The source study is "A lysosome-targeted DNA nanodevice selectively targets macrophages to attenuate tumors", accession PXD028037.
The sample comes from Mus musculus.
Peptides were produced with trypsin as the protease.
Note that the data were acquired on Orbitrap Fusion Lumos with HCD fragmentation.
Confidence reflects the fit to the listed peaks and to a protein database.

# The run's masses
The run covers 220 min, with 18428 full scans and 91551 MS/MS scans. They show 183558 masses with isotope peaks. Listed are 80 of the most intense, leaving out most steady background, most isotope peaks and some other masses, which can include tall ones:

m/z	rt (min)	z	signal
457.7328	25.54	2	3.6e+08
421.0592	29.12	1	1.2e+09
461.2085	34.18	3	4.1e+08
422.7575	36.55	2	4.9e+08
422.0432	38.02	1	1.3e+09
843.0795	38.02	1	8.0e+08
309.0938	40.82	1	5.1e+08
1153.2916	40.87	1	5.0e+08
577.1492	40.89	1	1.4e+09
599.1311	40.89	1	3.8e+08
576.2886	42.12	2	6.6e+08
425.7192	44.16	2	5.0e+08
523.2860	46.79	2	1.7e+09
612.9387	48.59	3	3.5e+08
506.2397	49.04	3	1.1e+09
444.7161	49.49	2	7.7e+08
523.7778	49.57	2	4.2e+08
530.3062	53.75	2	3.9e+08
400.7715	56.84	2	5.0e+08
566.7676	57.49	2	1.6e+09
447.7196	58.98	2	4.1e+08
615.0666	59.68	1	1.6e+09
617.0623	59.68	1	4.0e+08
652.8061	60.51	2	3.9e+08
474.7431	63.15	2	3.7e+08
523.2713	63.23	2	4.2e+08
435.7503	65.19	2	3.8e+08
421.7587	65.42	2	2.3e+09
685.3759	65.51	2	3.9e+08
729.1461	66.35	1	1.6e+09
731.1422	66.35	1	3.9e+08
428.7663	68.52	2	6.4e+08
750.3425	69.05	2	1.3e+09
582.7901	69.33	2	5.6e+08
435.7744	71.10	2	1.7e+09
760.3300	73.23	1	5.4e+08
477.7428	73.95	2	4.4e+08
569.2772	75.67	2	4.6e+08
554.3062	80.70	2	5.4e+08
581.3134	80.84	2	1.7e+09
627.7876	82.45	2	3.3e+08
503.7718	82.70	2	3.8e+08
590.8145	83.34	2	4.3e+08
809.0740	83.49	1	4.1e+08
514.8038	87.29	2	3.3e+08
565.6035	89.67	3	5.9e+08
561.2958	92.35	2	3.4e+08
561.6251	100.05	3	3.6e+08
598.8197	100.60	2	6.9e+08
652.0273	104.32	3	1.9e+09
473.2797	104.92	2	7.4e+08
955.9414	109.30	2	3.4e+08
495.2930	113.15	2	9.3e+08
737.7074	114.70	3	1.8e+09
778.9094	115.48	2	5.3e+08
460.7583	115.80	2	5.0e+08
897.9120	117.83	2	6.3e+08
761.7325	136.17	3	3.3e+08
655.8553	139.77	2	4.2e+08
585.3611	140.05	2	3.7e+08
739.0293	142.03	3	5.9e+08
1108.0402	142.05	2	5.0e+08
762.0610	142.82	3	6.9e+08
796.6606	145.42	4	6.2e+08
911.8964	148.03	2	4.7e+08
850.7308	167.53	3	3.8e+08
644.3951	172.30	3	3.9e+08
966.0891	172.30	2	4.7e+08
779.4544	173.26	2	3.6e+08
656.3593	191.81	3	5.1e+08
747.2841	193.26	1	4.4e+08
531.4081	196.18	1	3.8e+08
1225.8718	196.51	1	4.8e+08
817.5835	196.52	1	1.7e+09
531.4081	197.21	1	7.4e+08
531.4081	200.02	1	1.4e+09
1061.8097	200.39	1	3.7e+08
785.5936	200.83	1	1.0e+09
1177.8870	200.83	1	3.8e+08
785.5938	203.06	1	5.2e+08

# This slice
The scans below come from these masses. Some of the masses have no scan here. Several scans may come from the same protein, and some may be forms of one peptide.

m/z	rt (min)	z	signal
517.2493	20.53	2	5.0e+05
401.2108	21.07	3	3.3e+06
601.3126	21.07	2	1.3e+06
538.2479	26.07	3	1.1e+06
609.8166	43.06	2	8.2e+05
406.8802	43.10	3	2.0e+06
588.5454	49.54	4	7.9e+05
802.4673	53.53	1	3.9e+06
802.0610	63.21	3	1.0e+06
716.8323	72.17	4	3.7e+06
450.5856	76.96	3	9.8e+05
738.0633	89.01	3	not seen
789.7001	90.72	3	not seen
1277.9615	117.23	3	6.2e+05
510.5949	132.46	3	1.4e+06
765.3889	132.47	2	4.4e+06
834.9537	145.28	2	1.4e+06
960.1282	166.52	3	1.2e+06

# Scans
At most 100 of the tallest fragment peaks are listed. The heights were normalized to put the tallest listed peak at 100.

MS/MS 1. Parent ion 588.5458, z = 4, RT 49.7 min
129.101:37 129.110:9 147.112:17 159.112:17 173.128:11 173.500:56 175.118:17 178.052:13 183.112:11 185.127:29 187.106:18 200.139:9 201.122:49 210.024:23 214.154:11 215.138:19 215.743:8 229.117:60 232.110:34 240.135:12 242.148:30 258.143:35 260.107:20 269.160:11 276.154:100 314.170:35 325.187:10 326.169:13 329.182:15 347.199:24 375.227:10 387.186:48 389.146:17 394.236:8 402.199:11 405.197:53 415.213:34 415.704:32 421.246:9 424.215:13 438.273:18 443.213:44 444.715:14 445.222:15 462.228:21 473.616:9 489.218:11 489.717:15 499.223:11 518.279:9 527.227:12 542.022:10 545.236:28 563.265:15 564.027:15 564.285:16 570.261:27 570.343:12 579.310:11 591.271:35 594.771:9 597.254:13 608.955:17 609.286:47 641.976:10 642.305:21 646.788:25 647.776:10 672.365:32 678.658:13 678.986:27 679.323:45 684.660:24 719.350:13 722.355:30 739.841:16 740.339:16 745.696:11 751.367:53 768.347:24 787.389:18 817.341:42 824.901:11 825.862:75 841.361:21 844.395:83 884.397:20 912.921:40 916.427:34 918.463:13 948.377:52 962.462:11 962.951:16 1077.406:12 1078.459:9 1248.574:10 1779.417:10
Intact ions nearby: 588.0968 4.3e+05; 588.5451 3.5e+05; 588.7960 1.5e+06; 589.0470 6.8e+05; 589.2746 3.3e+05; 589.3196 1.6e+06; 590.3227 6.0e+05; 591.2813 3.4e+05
Identified fragments:
y(1) +R	175.118
y(3) +AT	347.199
y(4) +D	462.228
y(5) +E	591.271
y(7)²⁺ +QK	424.215
y(8) +D	962.462
y(14)²⁺	844.395
y(14)³⁺	563.265
y(15)²⁺ +H	912.921
y(15)³⁺	608.955
y(16)³⁺ +V	641.976
y(17)³⁺ +Q	684.660
y(18)³⁺ +L	722.355
y(18)⁴⁺	542.022
y(19)³⁺ +S	751.367
b(2) +VS	187.106
y(7)-H2O²⁺	415.213
y(7)-NH3²⁺	415.704
a(2)	159.112
internal SLQ	329.182
y(16)³⁺ iso1	642.305
Interpretation: VSLQVHPDRVEEDQKEDATR - 0.99
Source protein: DnaJ homolog subfamily C member 9 (Dnajc9, Q91WN1)
Probable second peptide in the scan: C[+57.0215]VEDPETGLR (2+, m/z 588.27): b(2) 260.107, b(3) 389.146, y(6) 672.365, y(7) 787.389, y(8) 916.427

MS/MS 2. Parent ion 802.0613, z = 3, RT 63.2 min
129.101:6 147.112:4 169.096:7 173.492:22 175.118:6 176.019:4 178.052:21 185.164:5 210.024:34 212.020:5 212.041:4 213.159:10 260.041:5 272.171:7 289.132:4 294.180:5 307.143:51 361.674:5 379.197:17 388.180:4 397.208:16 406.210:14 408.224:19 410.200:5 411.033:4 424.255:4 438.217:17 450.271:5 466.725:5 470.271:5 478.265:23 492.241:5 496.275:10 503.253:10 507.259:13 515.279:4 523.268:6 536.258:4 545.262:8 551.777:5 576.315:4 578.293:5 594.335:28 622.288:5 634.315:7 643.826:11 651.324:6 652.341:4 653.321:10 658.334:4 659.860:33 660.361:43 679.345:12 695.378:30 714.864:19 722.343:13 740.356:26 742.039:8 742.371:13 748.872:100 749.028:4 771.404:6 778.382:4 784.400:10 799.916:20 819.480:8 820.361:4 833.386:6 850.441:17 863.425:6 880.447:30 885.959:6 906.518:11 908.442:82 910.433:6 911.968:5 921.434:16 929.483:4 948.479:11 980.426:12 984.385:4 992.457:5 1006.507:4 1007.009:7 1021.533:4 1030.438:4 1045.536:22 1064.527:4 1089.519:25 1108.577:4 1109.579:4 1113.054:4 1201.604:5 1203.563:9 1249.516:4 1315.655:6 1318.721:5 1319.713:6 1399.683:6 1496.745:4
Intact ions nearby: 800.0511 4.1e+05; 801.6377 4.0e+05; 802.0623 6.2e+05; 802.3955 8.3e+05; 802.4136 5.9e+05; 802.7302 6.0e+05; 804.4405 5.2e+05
Identified fragments:
y(1) +K	147.112
y(6)	492.241
y(8) +AA	634.315
y(11) +TAD	921.434
y(12) +A	992.457
y(13) +P	1089.519
y(13)²⁺	545.262
y(14) +N	1203.563
y(16) +PV	1399.683
y(17) +P	1496.745
y(17)²⁺	748.872
y(18)²⁺ +A	784.400
y(21)²⁺ +ASP	911.968
b(3) +RC[+57.0215]A	388.180
b(6) +PPA	653.321
b(7) +S	740.356
b(9) +PA	908.442
b(10)²⁺ +P	503.253
b(11)²⁺ +P	551.777
b(12) +V	1201.604
b(13) +N	1315.655
b(13)²⁺	658.334
b(15)²⁺ +PA	742.371
y(1)-H2O	129.101
y(13)-H2O²⁺	536.258
b(7)-H2O	722.343
b(7)-H2O²⁺	361.674
b(8)-H2O²⁺	410.200
a(9)	880.447
internal PPV	294.180
internal PPVN	408.224
internal PAPPVN	576.315
Interpretation: RC[+57.0215]APPASPAPPVNPATADAAGSGSGK - 0.99
Source protein: Phostensin (Ppp1r18, Q8BQ30)
Probable second peptide in the scan: IVAPISDSPKPPPQR (2+, m/z 801.46): y(1) 175.118, b(2) 213.159, y(5) 594.335, y(7) 819.480, y(8) 906.518, y(10) 1108.577, y(12) 1318.721

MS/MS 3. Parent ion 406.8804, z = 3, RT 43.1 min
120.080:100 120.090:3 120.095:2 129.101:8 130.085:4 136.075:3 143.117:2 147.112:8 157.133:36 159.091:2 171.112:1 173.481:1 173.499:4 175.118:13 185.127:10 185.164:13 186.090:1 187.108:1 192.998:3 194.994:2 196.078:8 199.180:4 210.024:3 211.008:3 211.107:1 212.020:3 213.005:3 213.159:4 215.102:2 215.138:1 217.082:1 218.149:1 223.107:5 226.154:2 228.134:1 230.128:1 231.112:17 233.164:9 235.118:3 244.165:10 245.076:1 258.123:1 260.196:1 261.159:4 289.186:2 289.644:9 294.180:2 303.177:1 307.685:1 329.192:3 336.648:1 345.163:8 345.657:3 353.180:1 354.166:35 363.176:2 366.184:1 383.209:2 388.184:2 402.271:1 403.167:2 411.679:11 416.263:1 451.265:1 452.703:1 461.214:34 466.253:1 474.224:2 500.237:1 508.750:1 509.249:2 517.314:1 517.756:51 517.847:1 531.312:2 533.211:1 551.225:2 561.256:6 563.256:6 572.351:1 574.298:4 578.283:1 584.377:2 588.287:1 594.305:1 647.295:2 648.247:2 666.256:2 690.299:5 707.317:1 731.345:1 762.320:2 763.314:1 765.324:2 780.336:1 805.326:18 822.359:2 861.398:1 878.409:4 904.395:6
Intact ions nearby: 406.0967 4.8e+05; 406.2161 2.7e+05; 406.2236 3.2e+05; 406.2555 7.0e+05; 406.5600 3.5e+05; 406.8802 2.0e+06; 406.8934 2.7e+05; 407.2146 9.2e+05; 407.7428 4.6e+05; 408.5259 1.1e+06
Identified fragments:
y(1) +R	175.118
y(4) +SC[+57.0215]R	578.283
y(4)²⁺	289.644
y(5)²⁺ +E	354.166
y(6) +D	822.359
y(6)²⁺	411.679
y(7)²⁺ +V	461.214
y(8)²⁺ +I	517.756
y(9)²⁺ +L	574.298
b(2) +AL	185.127
y(3)-NH3	474.224
y(4)-NH3	561.256
y(5)-NH3	690.299
y(5)-H2O²⁺	345.163
y(6)-NH3	805.326
y(6)-NH3²⁺	403.167
y(7)-NH3	904.395
y(7)-NH3²⁺	452.703
y(8)-H2O²⁺	508.750
a(2)	157.133
internal IV-CO	185.164
internal VD-CO	187.108
internal IV	213.159
internal VD	215.102
internal ES	217.082
internal DE	245.076
internal ESC[+57.0215]R	533.211
Interpretation: ALIVDESC[+57.0215]RR - 0.99
Source protein: Phostensin (Ppp1r18, Q8BQ30)

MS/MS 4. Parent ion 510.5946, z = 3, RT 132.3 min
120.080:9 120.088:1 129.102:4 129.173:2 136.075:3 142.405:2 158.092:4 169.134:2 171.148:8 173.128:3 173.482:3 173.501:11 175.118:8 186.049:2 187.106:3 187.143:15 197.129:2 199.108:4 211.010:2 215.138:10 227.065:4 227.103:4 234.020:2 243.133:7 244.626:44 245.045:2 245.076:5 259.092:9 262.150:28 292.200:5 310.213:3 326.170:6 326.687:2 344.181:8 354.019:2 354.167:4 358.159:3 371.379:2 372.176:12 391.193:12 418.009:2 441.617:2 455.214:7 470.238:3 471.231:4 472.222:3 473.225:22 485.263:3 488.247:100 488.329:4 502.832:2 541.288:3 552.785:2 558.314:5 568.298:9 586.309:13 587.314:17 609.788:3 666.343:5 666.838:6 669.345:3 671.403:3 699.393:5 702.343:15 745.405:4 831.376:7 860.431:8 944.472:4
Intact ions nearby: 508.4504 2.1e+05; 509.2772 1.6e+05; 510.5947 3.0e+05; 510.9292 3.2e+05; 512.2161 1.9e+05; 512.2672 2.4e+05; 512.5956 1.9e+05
Identified fragments:
y(1) +R	175.118
y(2) +S	262.150
y(3) +E	391.193
y(4) +P	488.247
y(4)²⁺	244.626
y(5) +V	587.314
y(6) +D	702.343
y(7) +E	831.376
y(8) +L	944.472
b(2) +TL	215.138
b(3) +E	344.181
b(4) +E	473.225
b(5) +I	586.309
b(6) +L	699.393
y(1)-NH3	158.092
y(4)-H2O	470.238
b(2)-H2O	197.129
b(3)-H2O	326.170
b(4)-H2O	455.214
b(5)-H2O	568.298
a(2)	187.143
a(5)	558.314
internal PE-CO	199.108
internal ED-H2O	227.065
internal PE	227.103
internal LE	243.133
internal ED	245.076
internal EE	259.092
internal LEE-H2O	354.167
internal LED	358.159
internal LEE	372.176
internal LEEI	485.263
Interpretation: TLEEILEDVPESR - 0.99
Source protein: Stimulator of interferon genes protein (Sting1, Q3TBT3)

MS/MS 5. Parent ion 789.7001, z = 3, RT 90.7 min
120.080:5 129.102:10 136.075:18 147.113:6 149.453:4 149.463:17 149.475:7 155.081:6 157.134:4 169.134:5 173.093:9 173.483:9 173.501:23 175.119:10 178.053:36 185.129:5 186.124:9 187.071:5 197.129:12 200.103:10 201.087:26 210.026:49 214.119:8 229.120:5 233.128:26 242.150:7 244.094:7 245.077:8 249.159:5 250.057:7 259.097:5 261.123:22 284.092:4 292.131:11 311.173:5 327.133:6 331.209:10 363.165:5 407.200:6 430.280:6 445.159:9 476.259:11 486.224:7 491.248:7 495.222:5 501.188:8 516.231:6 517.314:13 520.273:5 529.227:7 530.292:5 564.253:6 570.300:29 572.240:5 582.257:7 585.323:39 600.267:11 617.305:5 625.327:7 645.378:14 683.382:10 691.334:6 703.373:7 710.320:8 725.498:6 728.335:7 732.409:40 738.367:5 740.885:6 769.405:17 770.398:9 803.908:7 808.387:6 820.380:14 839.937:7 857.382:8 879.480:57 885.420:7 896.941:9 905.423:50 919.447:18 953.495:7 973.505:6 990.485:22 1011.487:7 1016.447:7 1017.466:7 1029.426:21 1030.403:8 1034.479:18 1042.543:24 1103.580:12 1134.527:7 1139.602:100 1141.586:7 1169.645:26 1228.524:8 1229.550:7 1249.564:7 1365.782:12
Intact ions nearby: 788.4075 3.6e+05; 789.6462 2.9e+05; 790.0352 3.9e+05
Identified fragments:
y(1) +R	175.119
y(3) +GV	331.209
y(4) +V	430.280
y(5) +S	517.314
y(6) +Q	645.378
y(7) +S	732.409
y(8) +F	879.480
y(9) +Y	1042.543
y(10) +P	1139.602
y(10)²⁺	570.300
y(15)²⁺	820.380
b(2) +GP	155.081
b(6)	529.227
b(7) +A	600.267
b(8) +Q	728.335
b(9) +E	857.382
b(11) +GD	1029.426
b(13) +AQ	1228.524
y(11)-H2O²⁺	625.327
y(19)-NH3²⁺	1011.487
b(7)-H2O	582.257
b(8)-H2O	710.320
a(3)	214.119
internal GDA	244.094
Imm-F	120.080
Imm-Y	136.075
Interpretation: GPSSEAAQEGDAQPYFSQSVGVR - 0.99
Source protein: Protein transport protein Sec16A (Sec16a, E9QAT4)

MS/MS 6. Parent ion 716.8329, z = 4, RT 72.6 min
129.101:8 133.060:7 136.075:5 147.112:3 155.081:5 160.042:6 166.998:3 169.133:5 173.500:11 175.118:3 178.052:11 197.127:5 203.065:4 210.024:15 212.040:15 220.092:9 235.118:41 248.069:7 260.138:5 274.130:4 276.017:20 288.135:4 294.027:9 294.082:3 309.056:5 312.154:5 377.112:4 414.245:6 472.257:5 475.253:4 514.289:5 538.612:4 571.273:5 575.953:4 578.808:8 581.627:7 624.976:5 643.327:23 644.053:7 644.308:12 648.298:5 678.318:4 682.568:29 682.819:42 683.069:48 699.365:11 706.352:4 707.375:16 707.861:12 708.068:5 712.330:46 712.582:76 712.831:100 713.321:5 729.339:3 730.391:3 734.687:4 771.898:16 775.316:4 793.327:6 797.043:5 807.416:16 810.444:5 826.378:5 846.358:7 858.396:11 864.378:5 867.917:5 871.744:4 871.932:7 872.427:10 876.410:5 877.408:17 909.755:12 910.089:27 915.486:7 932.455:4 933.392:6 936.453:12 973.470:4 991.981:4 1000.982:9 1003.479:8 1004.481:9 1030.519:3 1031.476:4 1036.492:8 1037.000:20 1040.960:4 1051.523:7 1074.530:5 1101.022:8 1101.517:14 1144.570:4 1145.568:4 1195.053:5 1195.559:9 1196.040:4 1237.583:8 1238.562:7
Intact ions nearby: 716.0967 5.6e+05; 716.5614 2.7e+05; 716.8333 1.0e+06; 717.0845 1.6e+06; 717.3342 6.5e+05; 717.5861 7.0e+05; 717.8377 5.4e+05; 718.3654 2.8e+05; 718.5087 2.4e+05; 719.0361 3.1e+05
Identified fragments:
y(1) +R	175.118
y(7)²⁺	414.245
y(9)²⁺ +AE	514.289
y(10)²⁺ +E	578.808
y(11)²⁺ +E	643.327
y(12)²⁺ +K	707.375
y(13)²⁺ +E	771.898
y(14)²⁺ +A	807.416
y(14)³⁺	538.612
y(15)²⁺ +E	871.932
y(15)³⁺	581.627
y(16)²⁺ +E	936.453
y(17)²⁺ +E	1000.982
y(18)²⁺ +A	1036.492
y(19)²⁺ +E	1101.022
y(21)²⁺ +GM	1195.053
y(21)³⁺	797.043
y(22)²⁺ +S	1238.562
y(23)³⁺ +P	858.396
y(23)⁴⁺	644.053
y(24)³⁺ +G	877.408
y(25)³⁺ +P	909.755
y(25)⁴⁺	682.568
b(2) +HP	235.118
b(8)	793.327
b(9) +A	864.378
b(22)³⁺	775.316
y(7)-NH3	810.444
y(17)-H2O²⁺	991.981
b(3)-H2O	274.130
b(9)-H2O	846.358
prec-H2O⁴⁺	712.330
prec-NH3⁴⁺	712.582
y(23)⁴⁺ iso1	644.308
y(25)⁴⁺ iso1	682.819
y(25)⁴⁺ iso2	683.069
prec-NH3⁴⁺ iso1	712.831
y(15)²⁺ iso1	872.427
y(25)³⁺ iso1	910.089
y(19)²⁺ iso1	1101.517
y(21)²⁺ iso1	1195.559
Interpretation: HPGPSGMEAEEEAEKEEAEAQSRPLR - 0.99
Source protein: Phostensin (Ppp1r18, Q8BQ30)

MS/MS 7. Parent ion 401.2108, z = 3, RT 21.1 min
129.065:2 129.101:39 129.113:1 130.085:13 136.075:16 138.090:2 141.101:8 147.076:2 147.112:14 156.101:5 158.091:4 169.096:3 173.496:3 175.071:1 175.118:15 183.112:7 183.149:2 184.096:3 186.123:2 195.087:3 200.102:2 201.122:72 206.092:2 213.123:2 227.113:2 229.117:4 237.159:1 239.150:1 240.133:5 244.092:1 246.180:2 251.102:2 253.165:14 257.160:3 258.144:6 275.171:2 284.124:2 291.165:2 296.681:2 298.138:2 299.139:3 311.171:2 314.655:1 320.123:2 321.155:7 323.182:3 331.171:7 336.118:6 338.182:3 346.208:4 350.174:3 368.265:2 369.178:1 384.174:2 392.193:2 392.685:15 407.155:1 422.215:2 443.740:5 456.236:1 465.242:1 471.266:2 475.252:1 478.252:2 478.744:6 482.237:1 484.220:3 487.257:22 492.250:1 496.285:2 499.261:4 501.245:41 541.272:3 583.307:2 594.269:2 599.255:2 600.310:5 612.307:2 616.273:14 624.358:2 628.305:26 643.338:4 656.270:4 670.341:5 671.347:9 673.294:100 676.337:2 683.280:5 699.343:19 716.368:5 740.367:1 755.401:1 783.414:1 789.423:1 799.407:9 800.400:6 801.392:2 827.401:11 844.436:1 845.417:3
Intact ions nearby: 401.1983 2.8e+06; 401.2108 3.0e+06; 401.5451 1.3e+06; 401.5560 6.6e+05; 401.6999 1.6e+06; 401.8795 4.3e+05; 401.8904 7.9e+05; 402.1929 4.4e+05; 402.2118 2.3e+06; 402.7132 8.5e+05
Identified fragments:
y(1) +K	147.112
y(2) +Q	275.171
y(2)²⁺	138.090
y(3) +A	346.208
y(4) +E	475.252
y(6) +PA	643.338
y(8)²⁺ +SR	443.740
y(9)²⁺ +S	487.257
b(2) +DL	229.117
y(1)-H2O	129.101
y(1)-NH3	130.085
y(2)-H2O	257.160
y(2)-NH3	258.144
y(9)-H2O²⁺	478.252
y(9)-NH3²⁺	478.744
b(3)-H2O	298.138
b(5)-H2O	541.272
a(2)	201.122
internal SSR	331.171
internal PAEA	369.178
Imm-R	129.113
Interpretation: DLSSRPAEAQK - 0.99
Source protein: Phostensin (Ppp1r18, Q8BQ30)

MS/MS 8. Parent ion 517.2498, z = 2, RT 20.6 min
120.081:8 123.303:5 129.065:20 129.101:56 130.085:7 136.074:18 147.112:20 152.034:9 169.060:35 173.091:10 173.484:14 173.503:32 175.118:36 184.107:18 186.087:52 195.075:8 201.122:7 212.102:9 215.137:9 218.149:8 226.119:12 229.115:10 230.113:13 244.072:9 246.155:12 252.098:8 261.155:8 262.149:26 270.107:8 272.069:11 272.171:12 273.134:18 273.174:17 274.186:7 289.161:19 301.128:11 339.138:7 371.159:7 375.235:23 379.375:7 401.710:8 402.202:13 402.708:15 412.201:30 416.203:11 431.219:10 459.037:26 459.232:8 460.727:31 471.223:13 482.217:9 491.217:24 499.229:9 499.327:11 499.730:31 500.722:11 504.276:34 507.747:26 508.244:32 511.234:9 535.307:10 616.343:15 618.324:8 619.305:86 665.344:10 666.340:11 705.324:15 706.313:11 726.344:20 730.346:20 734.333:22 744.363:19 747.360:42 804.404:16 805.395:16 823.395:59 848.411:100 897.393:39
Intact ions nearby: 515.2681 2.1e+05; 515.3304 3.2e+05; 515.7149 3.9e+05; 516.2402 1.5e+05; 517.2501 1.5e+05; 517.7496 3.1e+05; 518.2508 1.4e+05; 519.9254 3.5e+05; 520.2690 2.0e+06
Identified fragments:
y(1) +R	175.118
y(2) +S	262.149
y(3) +I	375.235
y(4) +E	504.276
y(5) +D	619.305
y(6) +Q	747.360
y(7) +T	848.411
b(2) +GQ	186.087
b(2)-NH3	169.060
b(3)-NH3	270.107
prec-H2O²⁺	508.244
Interpretation: GQTQDEISR - 0.99
Source protein: KH homology domain-containing protein 4 (Khdc4, Q3TCX3)

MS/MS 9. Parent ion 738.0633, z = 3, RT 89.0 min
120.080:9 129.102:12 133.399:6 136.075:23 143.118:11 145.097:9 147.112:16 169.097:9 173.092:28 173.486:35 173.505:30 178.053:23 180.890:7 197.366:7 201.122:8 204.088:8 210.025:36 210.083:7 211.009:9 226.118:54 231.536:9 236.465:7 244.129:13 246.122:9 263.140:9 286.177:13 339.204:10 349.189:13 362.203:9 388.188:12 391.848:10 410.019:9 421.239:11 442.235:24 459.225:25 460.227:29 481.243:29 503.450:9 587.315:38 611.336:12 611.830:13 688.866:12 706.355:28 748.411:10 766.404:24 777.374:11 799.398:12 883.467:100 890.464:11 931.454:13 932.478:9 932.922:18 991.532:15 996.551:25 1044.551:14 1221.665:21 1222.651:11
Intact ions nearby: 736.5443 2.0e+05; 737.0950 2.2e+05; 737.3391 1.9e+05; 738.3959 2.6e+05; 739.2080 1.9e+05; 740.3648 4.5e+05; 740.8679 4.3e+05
Identified fragments:
y(1) +K	147.112
y(3) +SQ	362.203
y(5) +PQ	587.315
y(8) +PAQ	883.467
y(8)²⁺	442.235
y(9) +L	996.551
y(11) +PQ	1221.665
y(11)²⁺	611.336
b(2) +TA	173.092
b(3) +L	286.177
b(8)	766.404
b(10) +PQ	991.532
y(1)-H2O	129.102
y(6)-H2O²⁺	349.189
b(8)-H2O	748.411
a(2)	145.097
internal PQL	339.204
internal PTGPQ	481.243
Interpretation: TALPTGPQPQPQLPAQPQSQK - 0.90
Source protein: KH homology domain-containing protein 4 (Khdc4, Q3TCX3)

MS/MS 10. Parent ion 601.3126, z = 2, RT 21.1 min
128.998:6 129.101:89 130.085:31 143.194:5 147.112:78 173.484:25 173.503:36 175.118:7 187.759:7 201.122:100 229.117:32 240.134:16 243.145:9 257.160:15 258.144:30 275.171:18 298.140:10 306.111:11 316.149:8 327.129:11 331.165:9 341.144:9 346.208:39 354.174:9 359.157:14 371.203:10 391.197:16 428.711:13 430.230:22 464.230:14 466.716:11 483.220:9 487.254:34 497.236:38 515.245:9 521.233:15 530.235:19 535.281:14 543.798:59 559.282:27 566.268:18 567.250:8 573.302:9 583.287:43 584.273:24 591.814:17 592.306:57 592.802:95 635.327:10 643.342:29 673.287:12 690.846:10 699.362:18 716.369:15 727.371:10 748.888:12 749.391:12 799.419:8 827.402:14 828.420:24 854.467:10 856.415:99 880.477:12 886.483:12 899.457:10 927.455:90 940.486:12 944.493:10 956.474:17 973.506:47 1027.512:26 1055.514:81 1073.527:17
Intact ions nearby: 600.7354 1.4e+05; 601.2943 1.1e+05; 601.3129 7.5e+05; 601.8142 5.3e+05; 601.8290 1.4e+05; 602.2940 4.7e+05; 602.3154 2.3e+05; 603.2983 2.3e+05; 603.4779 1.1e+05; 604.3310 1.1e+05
Same neutral mass as scan 7, at another charge and at about the same time. Recurring here: scan 7's b(2), y(1), y(2), y(3), y(6) and y(9)²⁺.
Identified fragments:
y(1) +K	147.112
y(2) +Q	275.171
y(3) +A	346.208
y(6) +PAE	643.342
y(8) +SR	886.483
y(9) +S	973.506
y(9)²⁺	487.254
y(10)²⁺ +L	543.798
b(2) +DL	229.117
b(3) +S	316.149
b(5) +SR	559.282
b(7) +PA	727.371
b(8) +E	856.415
b(8)²⁺	428.711
b(9) +A	927.455
b(9)²⁺	464.230
b(10) +Q	1055.514
y(1)-H2O	129.101
y(1)-NH3	130.085
y(2)-H2O	257.160
y(2)-NH3	258.144
y(9)-NH3	956.474
y(10)-NH3²⁺	535.281
b(3)-H2O	298.140
a(2)	201.122
a(8)	828.420
a(9)	899.457
a(10)	1027.512
prec-H2O²⁺	592.306
prec-NH3²⁺	592.802
internal PAEAQ	497.236
Interpretation: DLSSRPAEAQK - 0.99
Source protein: Phostensin (Ppp1r18, Q8BQ30)

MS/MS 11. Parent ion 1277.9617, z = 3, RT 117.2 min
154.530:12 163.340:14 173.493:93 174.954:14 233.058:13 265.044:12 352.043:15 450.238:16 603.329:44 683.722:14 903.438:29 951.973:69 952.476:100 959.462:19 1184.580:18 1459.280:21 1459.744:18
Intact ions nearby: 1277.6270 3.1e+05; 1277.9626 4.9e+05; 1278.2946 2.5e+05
Identified fragments:
y(5)	603.329
y(9)	959.462
y(11) +PQ	1184.580
y(19)²⁺	951.973
internal PPPSA	450.238
y(19)²⁺ iso1	952.476
Interpretation: QQEEEAAEPRPPTPAPLSPPPSAPTAPQPSGDPLMSR as its M+1 isotope - 0.60
Source protein: Phostensin (Ppp1r18, Q8BQ30), if the peptide is right

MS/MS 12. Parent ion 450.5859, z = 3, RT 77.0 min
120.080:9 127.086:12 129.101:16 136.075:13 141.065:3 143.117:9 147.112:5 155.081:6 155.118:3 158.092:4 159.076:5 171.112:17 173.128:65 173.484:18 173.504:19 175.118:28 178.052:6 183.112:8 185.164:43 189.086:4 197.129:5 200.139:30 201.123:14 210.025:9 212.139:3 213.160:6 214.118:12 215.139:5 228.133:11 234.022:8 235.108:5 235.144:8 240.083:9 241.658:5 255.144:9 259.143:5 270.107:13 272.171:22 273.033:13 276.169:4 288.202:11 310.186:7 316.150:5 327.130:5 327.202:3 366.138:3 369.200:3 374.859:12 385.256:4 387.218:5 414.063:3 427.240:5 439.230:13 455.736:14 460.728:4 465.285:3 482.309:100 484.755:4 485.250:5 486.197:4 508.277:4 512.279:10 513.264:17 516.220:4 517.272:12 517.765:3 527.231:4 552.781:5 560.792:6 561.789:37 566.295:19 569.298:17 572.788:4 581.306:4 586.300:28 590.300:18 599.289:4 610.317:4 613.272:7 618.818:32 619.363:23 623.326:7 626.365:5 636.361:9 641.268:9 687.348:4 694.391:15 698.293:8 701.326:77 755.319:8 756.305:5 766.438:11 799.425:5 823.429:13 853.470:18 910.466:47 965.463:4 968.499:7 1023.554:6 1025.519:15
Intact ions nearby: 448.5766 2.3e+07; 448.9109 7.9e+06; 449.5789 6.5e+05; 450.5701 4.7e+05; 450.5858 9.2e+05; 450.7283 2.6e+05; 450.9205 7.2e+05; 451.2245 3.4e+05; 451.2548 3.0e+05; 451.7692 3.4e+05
Identified fragments:
y(1) +R	175.118
y(2) +I	288.202
y(4) +DY	566.295
y(5) +K	694.391
y(6) +E	823.429
y(7) +S	910.466
y(7)²⁺	455.736
y(8) +L	1023.554
y(8)²⁺	512.279
y(9)²⁺ +N	569.298
b(2) +LV	213.160
b(3) +N	327.202
y(1)-NH3	158.092
y(9)-NH3²⁺	560.792
y(10)-NH3²⁺	610.317
b(7)-H2O	766.438
a(2)	185.164
Imm-Y	136.075
Interpretation: LVNLSEKDYIR - 0.99
Source protein: Obg-like ATPase 1 (Ola1, Q9CZ30)

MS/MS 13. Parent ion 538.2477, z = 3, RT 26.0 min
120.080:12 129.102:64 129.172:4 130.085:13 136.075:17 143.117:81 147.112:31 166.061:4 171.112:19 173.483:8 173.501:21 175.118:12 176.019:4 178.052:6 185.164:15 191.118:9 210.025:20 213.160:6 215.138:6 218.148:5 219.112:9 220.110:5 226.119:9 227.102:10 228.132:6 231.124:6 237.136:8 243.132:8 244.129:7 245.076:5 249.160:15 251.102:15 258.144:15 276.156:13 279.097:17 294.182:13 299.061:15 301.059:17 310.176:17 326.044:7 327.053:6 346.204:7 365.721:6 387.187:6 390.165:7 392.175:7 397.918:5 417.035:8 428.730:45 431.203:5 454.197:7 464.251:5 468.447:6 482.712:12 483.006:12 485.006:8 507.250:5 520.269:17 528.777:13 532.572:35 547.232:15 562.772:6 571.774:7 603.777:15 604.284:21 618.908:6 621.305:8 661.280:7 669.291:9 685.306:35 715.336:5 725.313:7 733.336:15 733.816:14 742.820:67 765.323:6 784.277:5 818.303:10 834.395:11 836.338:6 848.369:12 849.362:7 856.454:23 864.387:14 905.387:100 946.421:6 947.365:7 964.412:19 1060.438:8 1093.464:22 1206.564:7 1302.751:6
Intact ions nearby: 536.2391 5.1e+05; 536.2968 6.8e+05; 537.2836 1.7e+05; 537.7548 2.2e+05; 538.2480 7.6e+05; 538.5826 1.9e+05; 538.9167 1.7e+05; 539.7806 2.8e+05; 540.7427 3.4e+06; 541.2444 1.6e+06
Identified fragments:
y(1) +K	147.112
y(2) +E	276.156
y(7)²⁺	454.197
y(8) +G	964.412
y(8)²⁺	482.712
y(9) +E	1093.464
y(9)²⁺	547.232
y(10) +L	1206.564
y(10)²⁺	603.777
y(11)²⁺ +Y	685.306
y(12)²⁺ +D	742.820
b(2) +KD	244.129
b(4) +YL	520.269
b(11)²⁺	669.291
b(12)²⁺ +E	733.816
y(1)-H2O	129.102
y(1)-NH3	130.085
y(2)-H2O	258.144
y(3)-H2O	387.187
y(8)-H2O	946.421
b(2)-H2O	226.119
b(2)-NH3	227.102
b(3)-NH3	390.165
b(7)-H2O	848.369
b(8)-H2O	905.387
b(12)-NH3²⁺	725.313
prec-NH3³⁺	532.572
internal LE-CO	215.138
internal LE	243.132
internal DY-CO	251.102
internal DY	279.097
Imm-Y	136.075
y(10)²⁺ iso1	604.284
Interpretation: KDYLEGC[+57.0215]GREEEK - 0.99
Source protein: Phostensin (Ppp1r18, Q8BQ30)

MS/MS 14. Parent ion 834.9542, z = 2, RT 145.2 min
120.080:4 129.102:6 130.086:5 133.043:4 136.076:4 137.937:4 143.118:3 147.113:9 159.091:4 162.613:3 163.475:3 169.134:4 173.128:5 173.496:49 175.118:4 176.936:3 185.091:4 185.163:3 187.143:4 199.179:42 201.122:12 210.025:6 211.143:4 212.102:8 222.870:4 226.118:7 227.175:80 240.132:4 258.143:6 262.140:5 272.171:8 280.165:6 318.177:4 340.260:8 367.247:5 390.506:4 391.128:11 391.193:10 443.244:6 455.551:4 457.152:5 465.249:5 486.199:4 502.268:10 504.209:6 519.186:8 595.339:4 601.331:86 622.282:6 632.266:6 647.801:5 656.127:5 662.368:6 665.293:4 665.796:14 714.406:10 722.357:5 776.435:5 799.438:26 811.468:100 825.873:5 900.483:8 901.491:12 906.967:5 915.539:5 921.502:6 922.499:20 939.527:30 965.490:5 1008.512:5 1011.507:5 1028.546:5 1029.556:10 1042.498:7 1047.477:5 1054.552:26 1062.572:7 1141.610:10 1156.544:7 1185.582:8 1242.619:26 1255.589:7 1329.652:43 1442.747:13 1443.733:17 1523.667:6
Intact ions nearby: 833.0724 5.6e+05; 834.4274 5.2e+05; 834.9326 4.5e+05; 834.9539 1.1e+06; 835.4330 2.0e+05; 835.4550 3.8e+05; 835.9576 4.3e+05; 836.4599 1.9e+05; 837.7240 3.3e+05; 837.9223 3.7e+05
Identified fragments:
y(3) +RTD	391.193
y(5) +PL	601.331
y(6) +L	714.406
y(7) +P	811.468
y(8) +Q	939.527
y(9) +D	1054.552
y(10) +M	1185.582
y(11) +G	1242.619
y(12) +S	1329.652
y(13) +I	1442.747
b(2) +LL	227.175
b(3) +I	340.260
y(8)-H2O	921.502
y(8)-NH3	922.499
a(2)	199.179
internal IS-CO	173.128
internal IS	201.122
internal PL	211.143
internal QP	226.118
internal ISG-H2O	240.132
internal ISG	258.143
internal PLR	367.247
internal SGMD	391.128
Interpretation: LLISGMDQPLPLRTD - 0.99
Source protein: Stimulator of interferon genes protein (Sting1, Q3TBT3)

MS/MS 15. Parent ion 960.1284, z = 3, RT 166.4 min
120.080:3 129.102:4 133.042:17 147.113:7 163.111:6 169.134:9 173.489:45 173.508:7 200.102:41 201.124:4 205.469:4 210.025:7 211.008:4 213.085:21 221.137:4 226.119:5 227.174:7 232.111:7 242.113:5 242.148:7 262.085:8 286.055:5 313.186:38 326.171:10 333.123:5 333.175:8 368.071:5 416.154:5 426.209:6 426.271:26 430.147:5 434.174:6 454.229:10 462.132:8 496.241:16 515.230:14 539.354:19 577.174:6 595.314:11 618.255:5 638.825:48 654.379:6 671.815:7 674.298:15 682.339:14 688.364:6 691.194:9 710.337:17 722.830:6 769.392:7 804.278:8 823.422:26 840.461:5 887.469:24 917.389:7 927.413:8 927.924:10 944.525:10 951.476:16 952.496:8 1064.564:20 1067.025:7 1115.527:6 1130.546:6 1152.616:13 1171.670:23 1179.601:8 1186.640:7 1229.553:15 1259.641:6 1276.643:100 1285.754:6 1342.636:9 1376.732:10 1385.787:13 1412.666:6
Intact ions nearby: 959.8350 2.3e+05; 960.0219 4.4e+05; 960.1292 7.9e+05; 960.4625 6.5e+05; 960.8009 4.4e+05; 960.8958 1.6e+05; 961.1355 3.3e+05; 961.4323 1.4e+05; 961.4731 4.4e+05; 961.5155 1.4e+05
Identified fragments: none
Interpretation: unassigned
A peptide near this m/z would explain some peaks: AQILLDC[+57.0215]GEDNIC[+57.0215]VPDLQLDVYGEK (3+, m/z 959.79): y(1) 147.113, b(2) 200.102, b(3) 313.186, y(3) 333.175, b(4) 426.271, y(4) 496.241, b(5) 539.354, b(6) 654.379, y(6) 710.337, y(7) 823.422, y(8) 951.476, y(9) 1064.564, b(11) 1229.553, y(11) 1276.643, b(12) 1342.636

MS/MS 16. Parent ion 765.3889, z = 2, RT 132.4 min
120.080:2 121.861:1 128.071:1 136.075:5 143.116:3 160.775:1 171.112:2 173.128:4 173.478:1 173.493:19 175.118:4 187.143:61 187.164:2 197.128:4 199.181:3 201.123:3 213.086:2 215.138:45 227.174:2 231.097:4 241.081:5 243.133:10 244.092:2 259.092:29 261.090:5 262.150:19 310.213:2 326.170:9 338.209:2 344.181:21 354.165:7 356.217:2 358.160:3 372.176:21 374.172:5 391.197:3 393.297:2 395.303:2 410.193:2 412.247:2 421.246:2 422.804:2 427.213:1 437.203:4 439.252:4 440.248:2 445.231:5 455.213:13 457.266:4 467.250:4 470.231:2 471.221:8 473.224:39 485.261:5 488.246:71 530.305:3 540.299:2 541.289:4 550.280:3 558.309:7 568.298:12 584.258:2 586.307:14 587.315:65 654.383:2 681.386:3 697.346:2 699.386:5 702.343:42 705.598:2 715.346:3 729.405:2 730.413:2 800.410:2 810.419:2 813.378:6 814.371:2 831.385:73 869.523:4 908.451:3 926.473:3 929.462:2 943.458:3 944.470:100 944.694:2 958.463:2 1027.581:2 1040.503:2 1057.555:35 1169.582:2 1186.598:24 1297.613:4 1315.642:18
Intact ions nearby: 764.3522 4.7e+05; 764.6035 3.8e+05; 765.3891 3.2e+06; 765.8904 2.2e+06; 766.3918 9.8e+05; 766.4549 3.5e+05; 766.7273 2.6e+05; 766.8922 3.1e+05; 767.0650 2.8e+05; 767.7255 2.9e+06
Same neutral mass as scan 4, in a different charge state and at about the same time. Recurring here: that scan's y(1), y(2), y(3), y(4), y(5), y(6), y(7) and y(8).
Identified fragments:
y(1) +R	175.118
y(2) +S	262.150
y(3) +E	391.197
y(4) +P	488.246
y(5) +V	587.315
y(6) +D	702.343
y(7) +E	831.385
y(8) +L	944.470
y(9) +I	1057.555
y(10) +E	1186.598
y(11) +E	1315.642
b(2) +TL	215.138
b(3) +E	344.181
b(4) +E	473.224
b(5) +I	586.307
b(6) +L	699.386
b(8) +ED	943.458
y(3)-NH3	374.172
y(4)-H2O	470.231
y(4)-NH3	471.221
y(7)-H2O	813.378
y(7)-NH3	814.371
y(8)-H2O	926.473
y(10)-NH3	1169.582
y(11)-H2O	1297.613
b(2)-H2O	197.128
b(3)-H2O	326.170
b(4)-H2O	455.213
b(5)-H2O	568.298
b(6)-H2O	681.386
b(7)-H2O	810.419
a(2)	187.143
a(4)	445.231
a(5)	558.309
internal IL-CO	199.181
internal IL	227.174
internal EE-CO	231.097
internal EE-H2O	241.081
internal LE	243.133
internal EE	259.092
internal EIL-H2O	338.209
internal LEE-H2O	354.165
internal EIL	356.217
internal LED	358.160
internal LEE	372.176
internal LEEI	485.261
Interpretation: TLEEILEDVPESR - 0.99
Source protein: Stimulator of interferon genes protein (Sting1, Q3TBT3)

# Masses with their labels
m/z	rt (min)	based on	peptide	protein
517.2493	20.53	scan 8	GQTQDEISR	Khdc4
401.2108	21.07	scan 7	DLSSRPAEAQK	Ppp1r18
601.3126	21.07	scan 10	DLSSRPAEAQK	Ppp1r18
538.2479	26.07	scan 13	KDYLEGC[+57.0215]GREEEK	Ppp1r18
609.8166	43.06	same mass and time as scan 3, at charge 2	ALIVDESC[+57.0215]RR	Ppp1r18
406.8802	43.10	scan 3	ALIVDESC[+57.0215]RR	Ppp1r18
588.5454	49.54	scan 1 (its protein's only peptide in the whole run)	VSLQVHPDRVEEDQKEDATR	Dnajc9 (rests on one peptide)
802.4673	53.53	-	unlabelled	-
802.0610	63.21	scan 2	RC[+57.0215]APPASPAPPVNPATADAAGSGSGK	Ppp1r18
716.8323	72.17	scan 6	HPGPSGMEAEEEAEKEEAEAQSRPLR	Ppp1r18
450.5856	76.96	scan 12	LVNLSEKDYIR	Ola1
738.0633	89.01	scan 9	TALPTGPQPQPQLPAQPQSQK	Khdc4
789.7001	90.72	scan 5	GPSSEAAQEGDAQPYFSQSVGVR	Sec16a
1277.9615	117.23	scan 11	QQEEEAAEPRPPTPAPLSPPPSAPTAPQPSGDPLMSR as its M+1 isotope (uncertain)	Ppp1r18, if the peptide is right
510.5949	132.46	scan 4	TLEEILEDVPESR	Sting1
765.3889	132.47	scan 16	TLEEILEDVPESR	Sting1
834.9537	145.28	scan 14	LLISGMDQPLPLRTD	Sting1
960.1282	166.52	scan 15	unlabelled	-

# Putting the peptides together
- Scans 2, 3, 6, 7, 10 and 13: 5 peptides of Phostensin (Ppp1r18, Q8BQ30). These scans cover residues 180-190, 270-282, 346-371, 458-483 and 585-594 of its 594 residues. Scan 11 may belong here too.
- Scans 4, 14 and 16: 2 peptides of Stimulator of interferon genes protein (Sting1, Q3TBT3). These scans cover residues 293-305 and 362-376 of its 378 residues.
- Scans 8 and 9: 2 peptides of KH homology domain-containing protein 4 (Khdc4, Q3TCX3). These scans cover residues 125-133 and 439-459 of its 612 residues.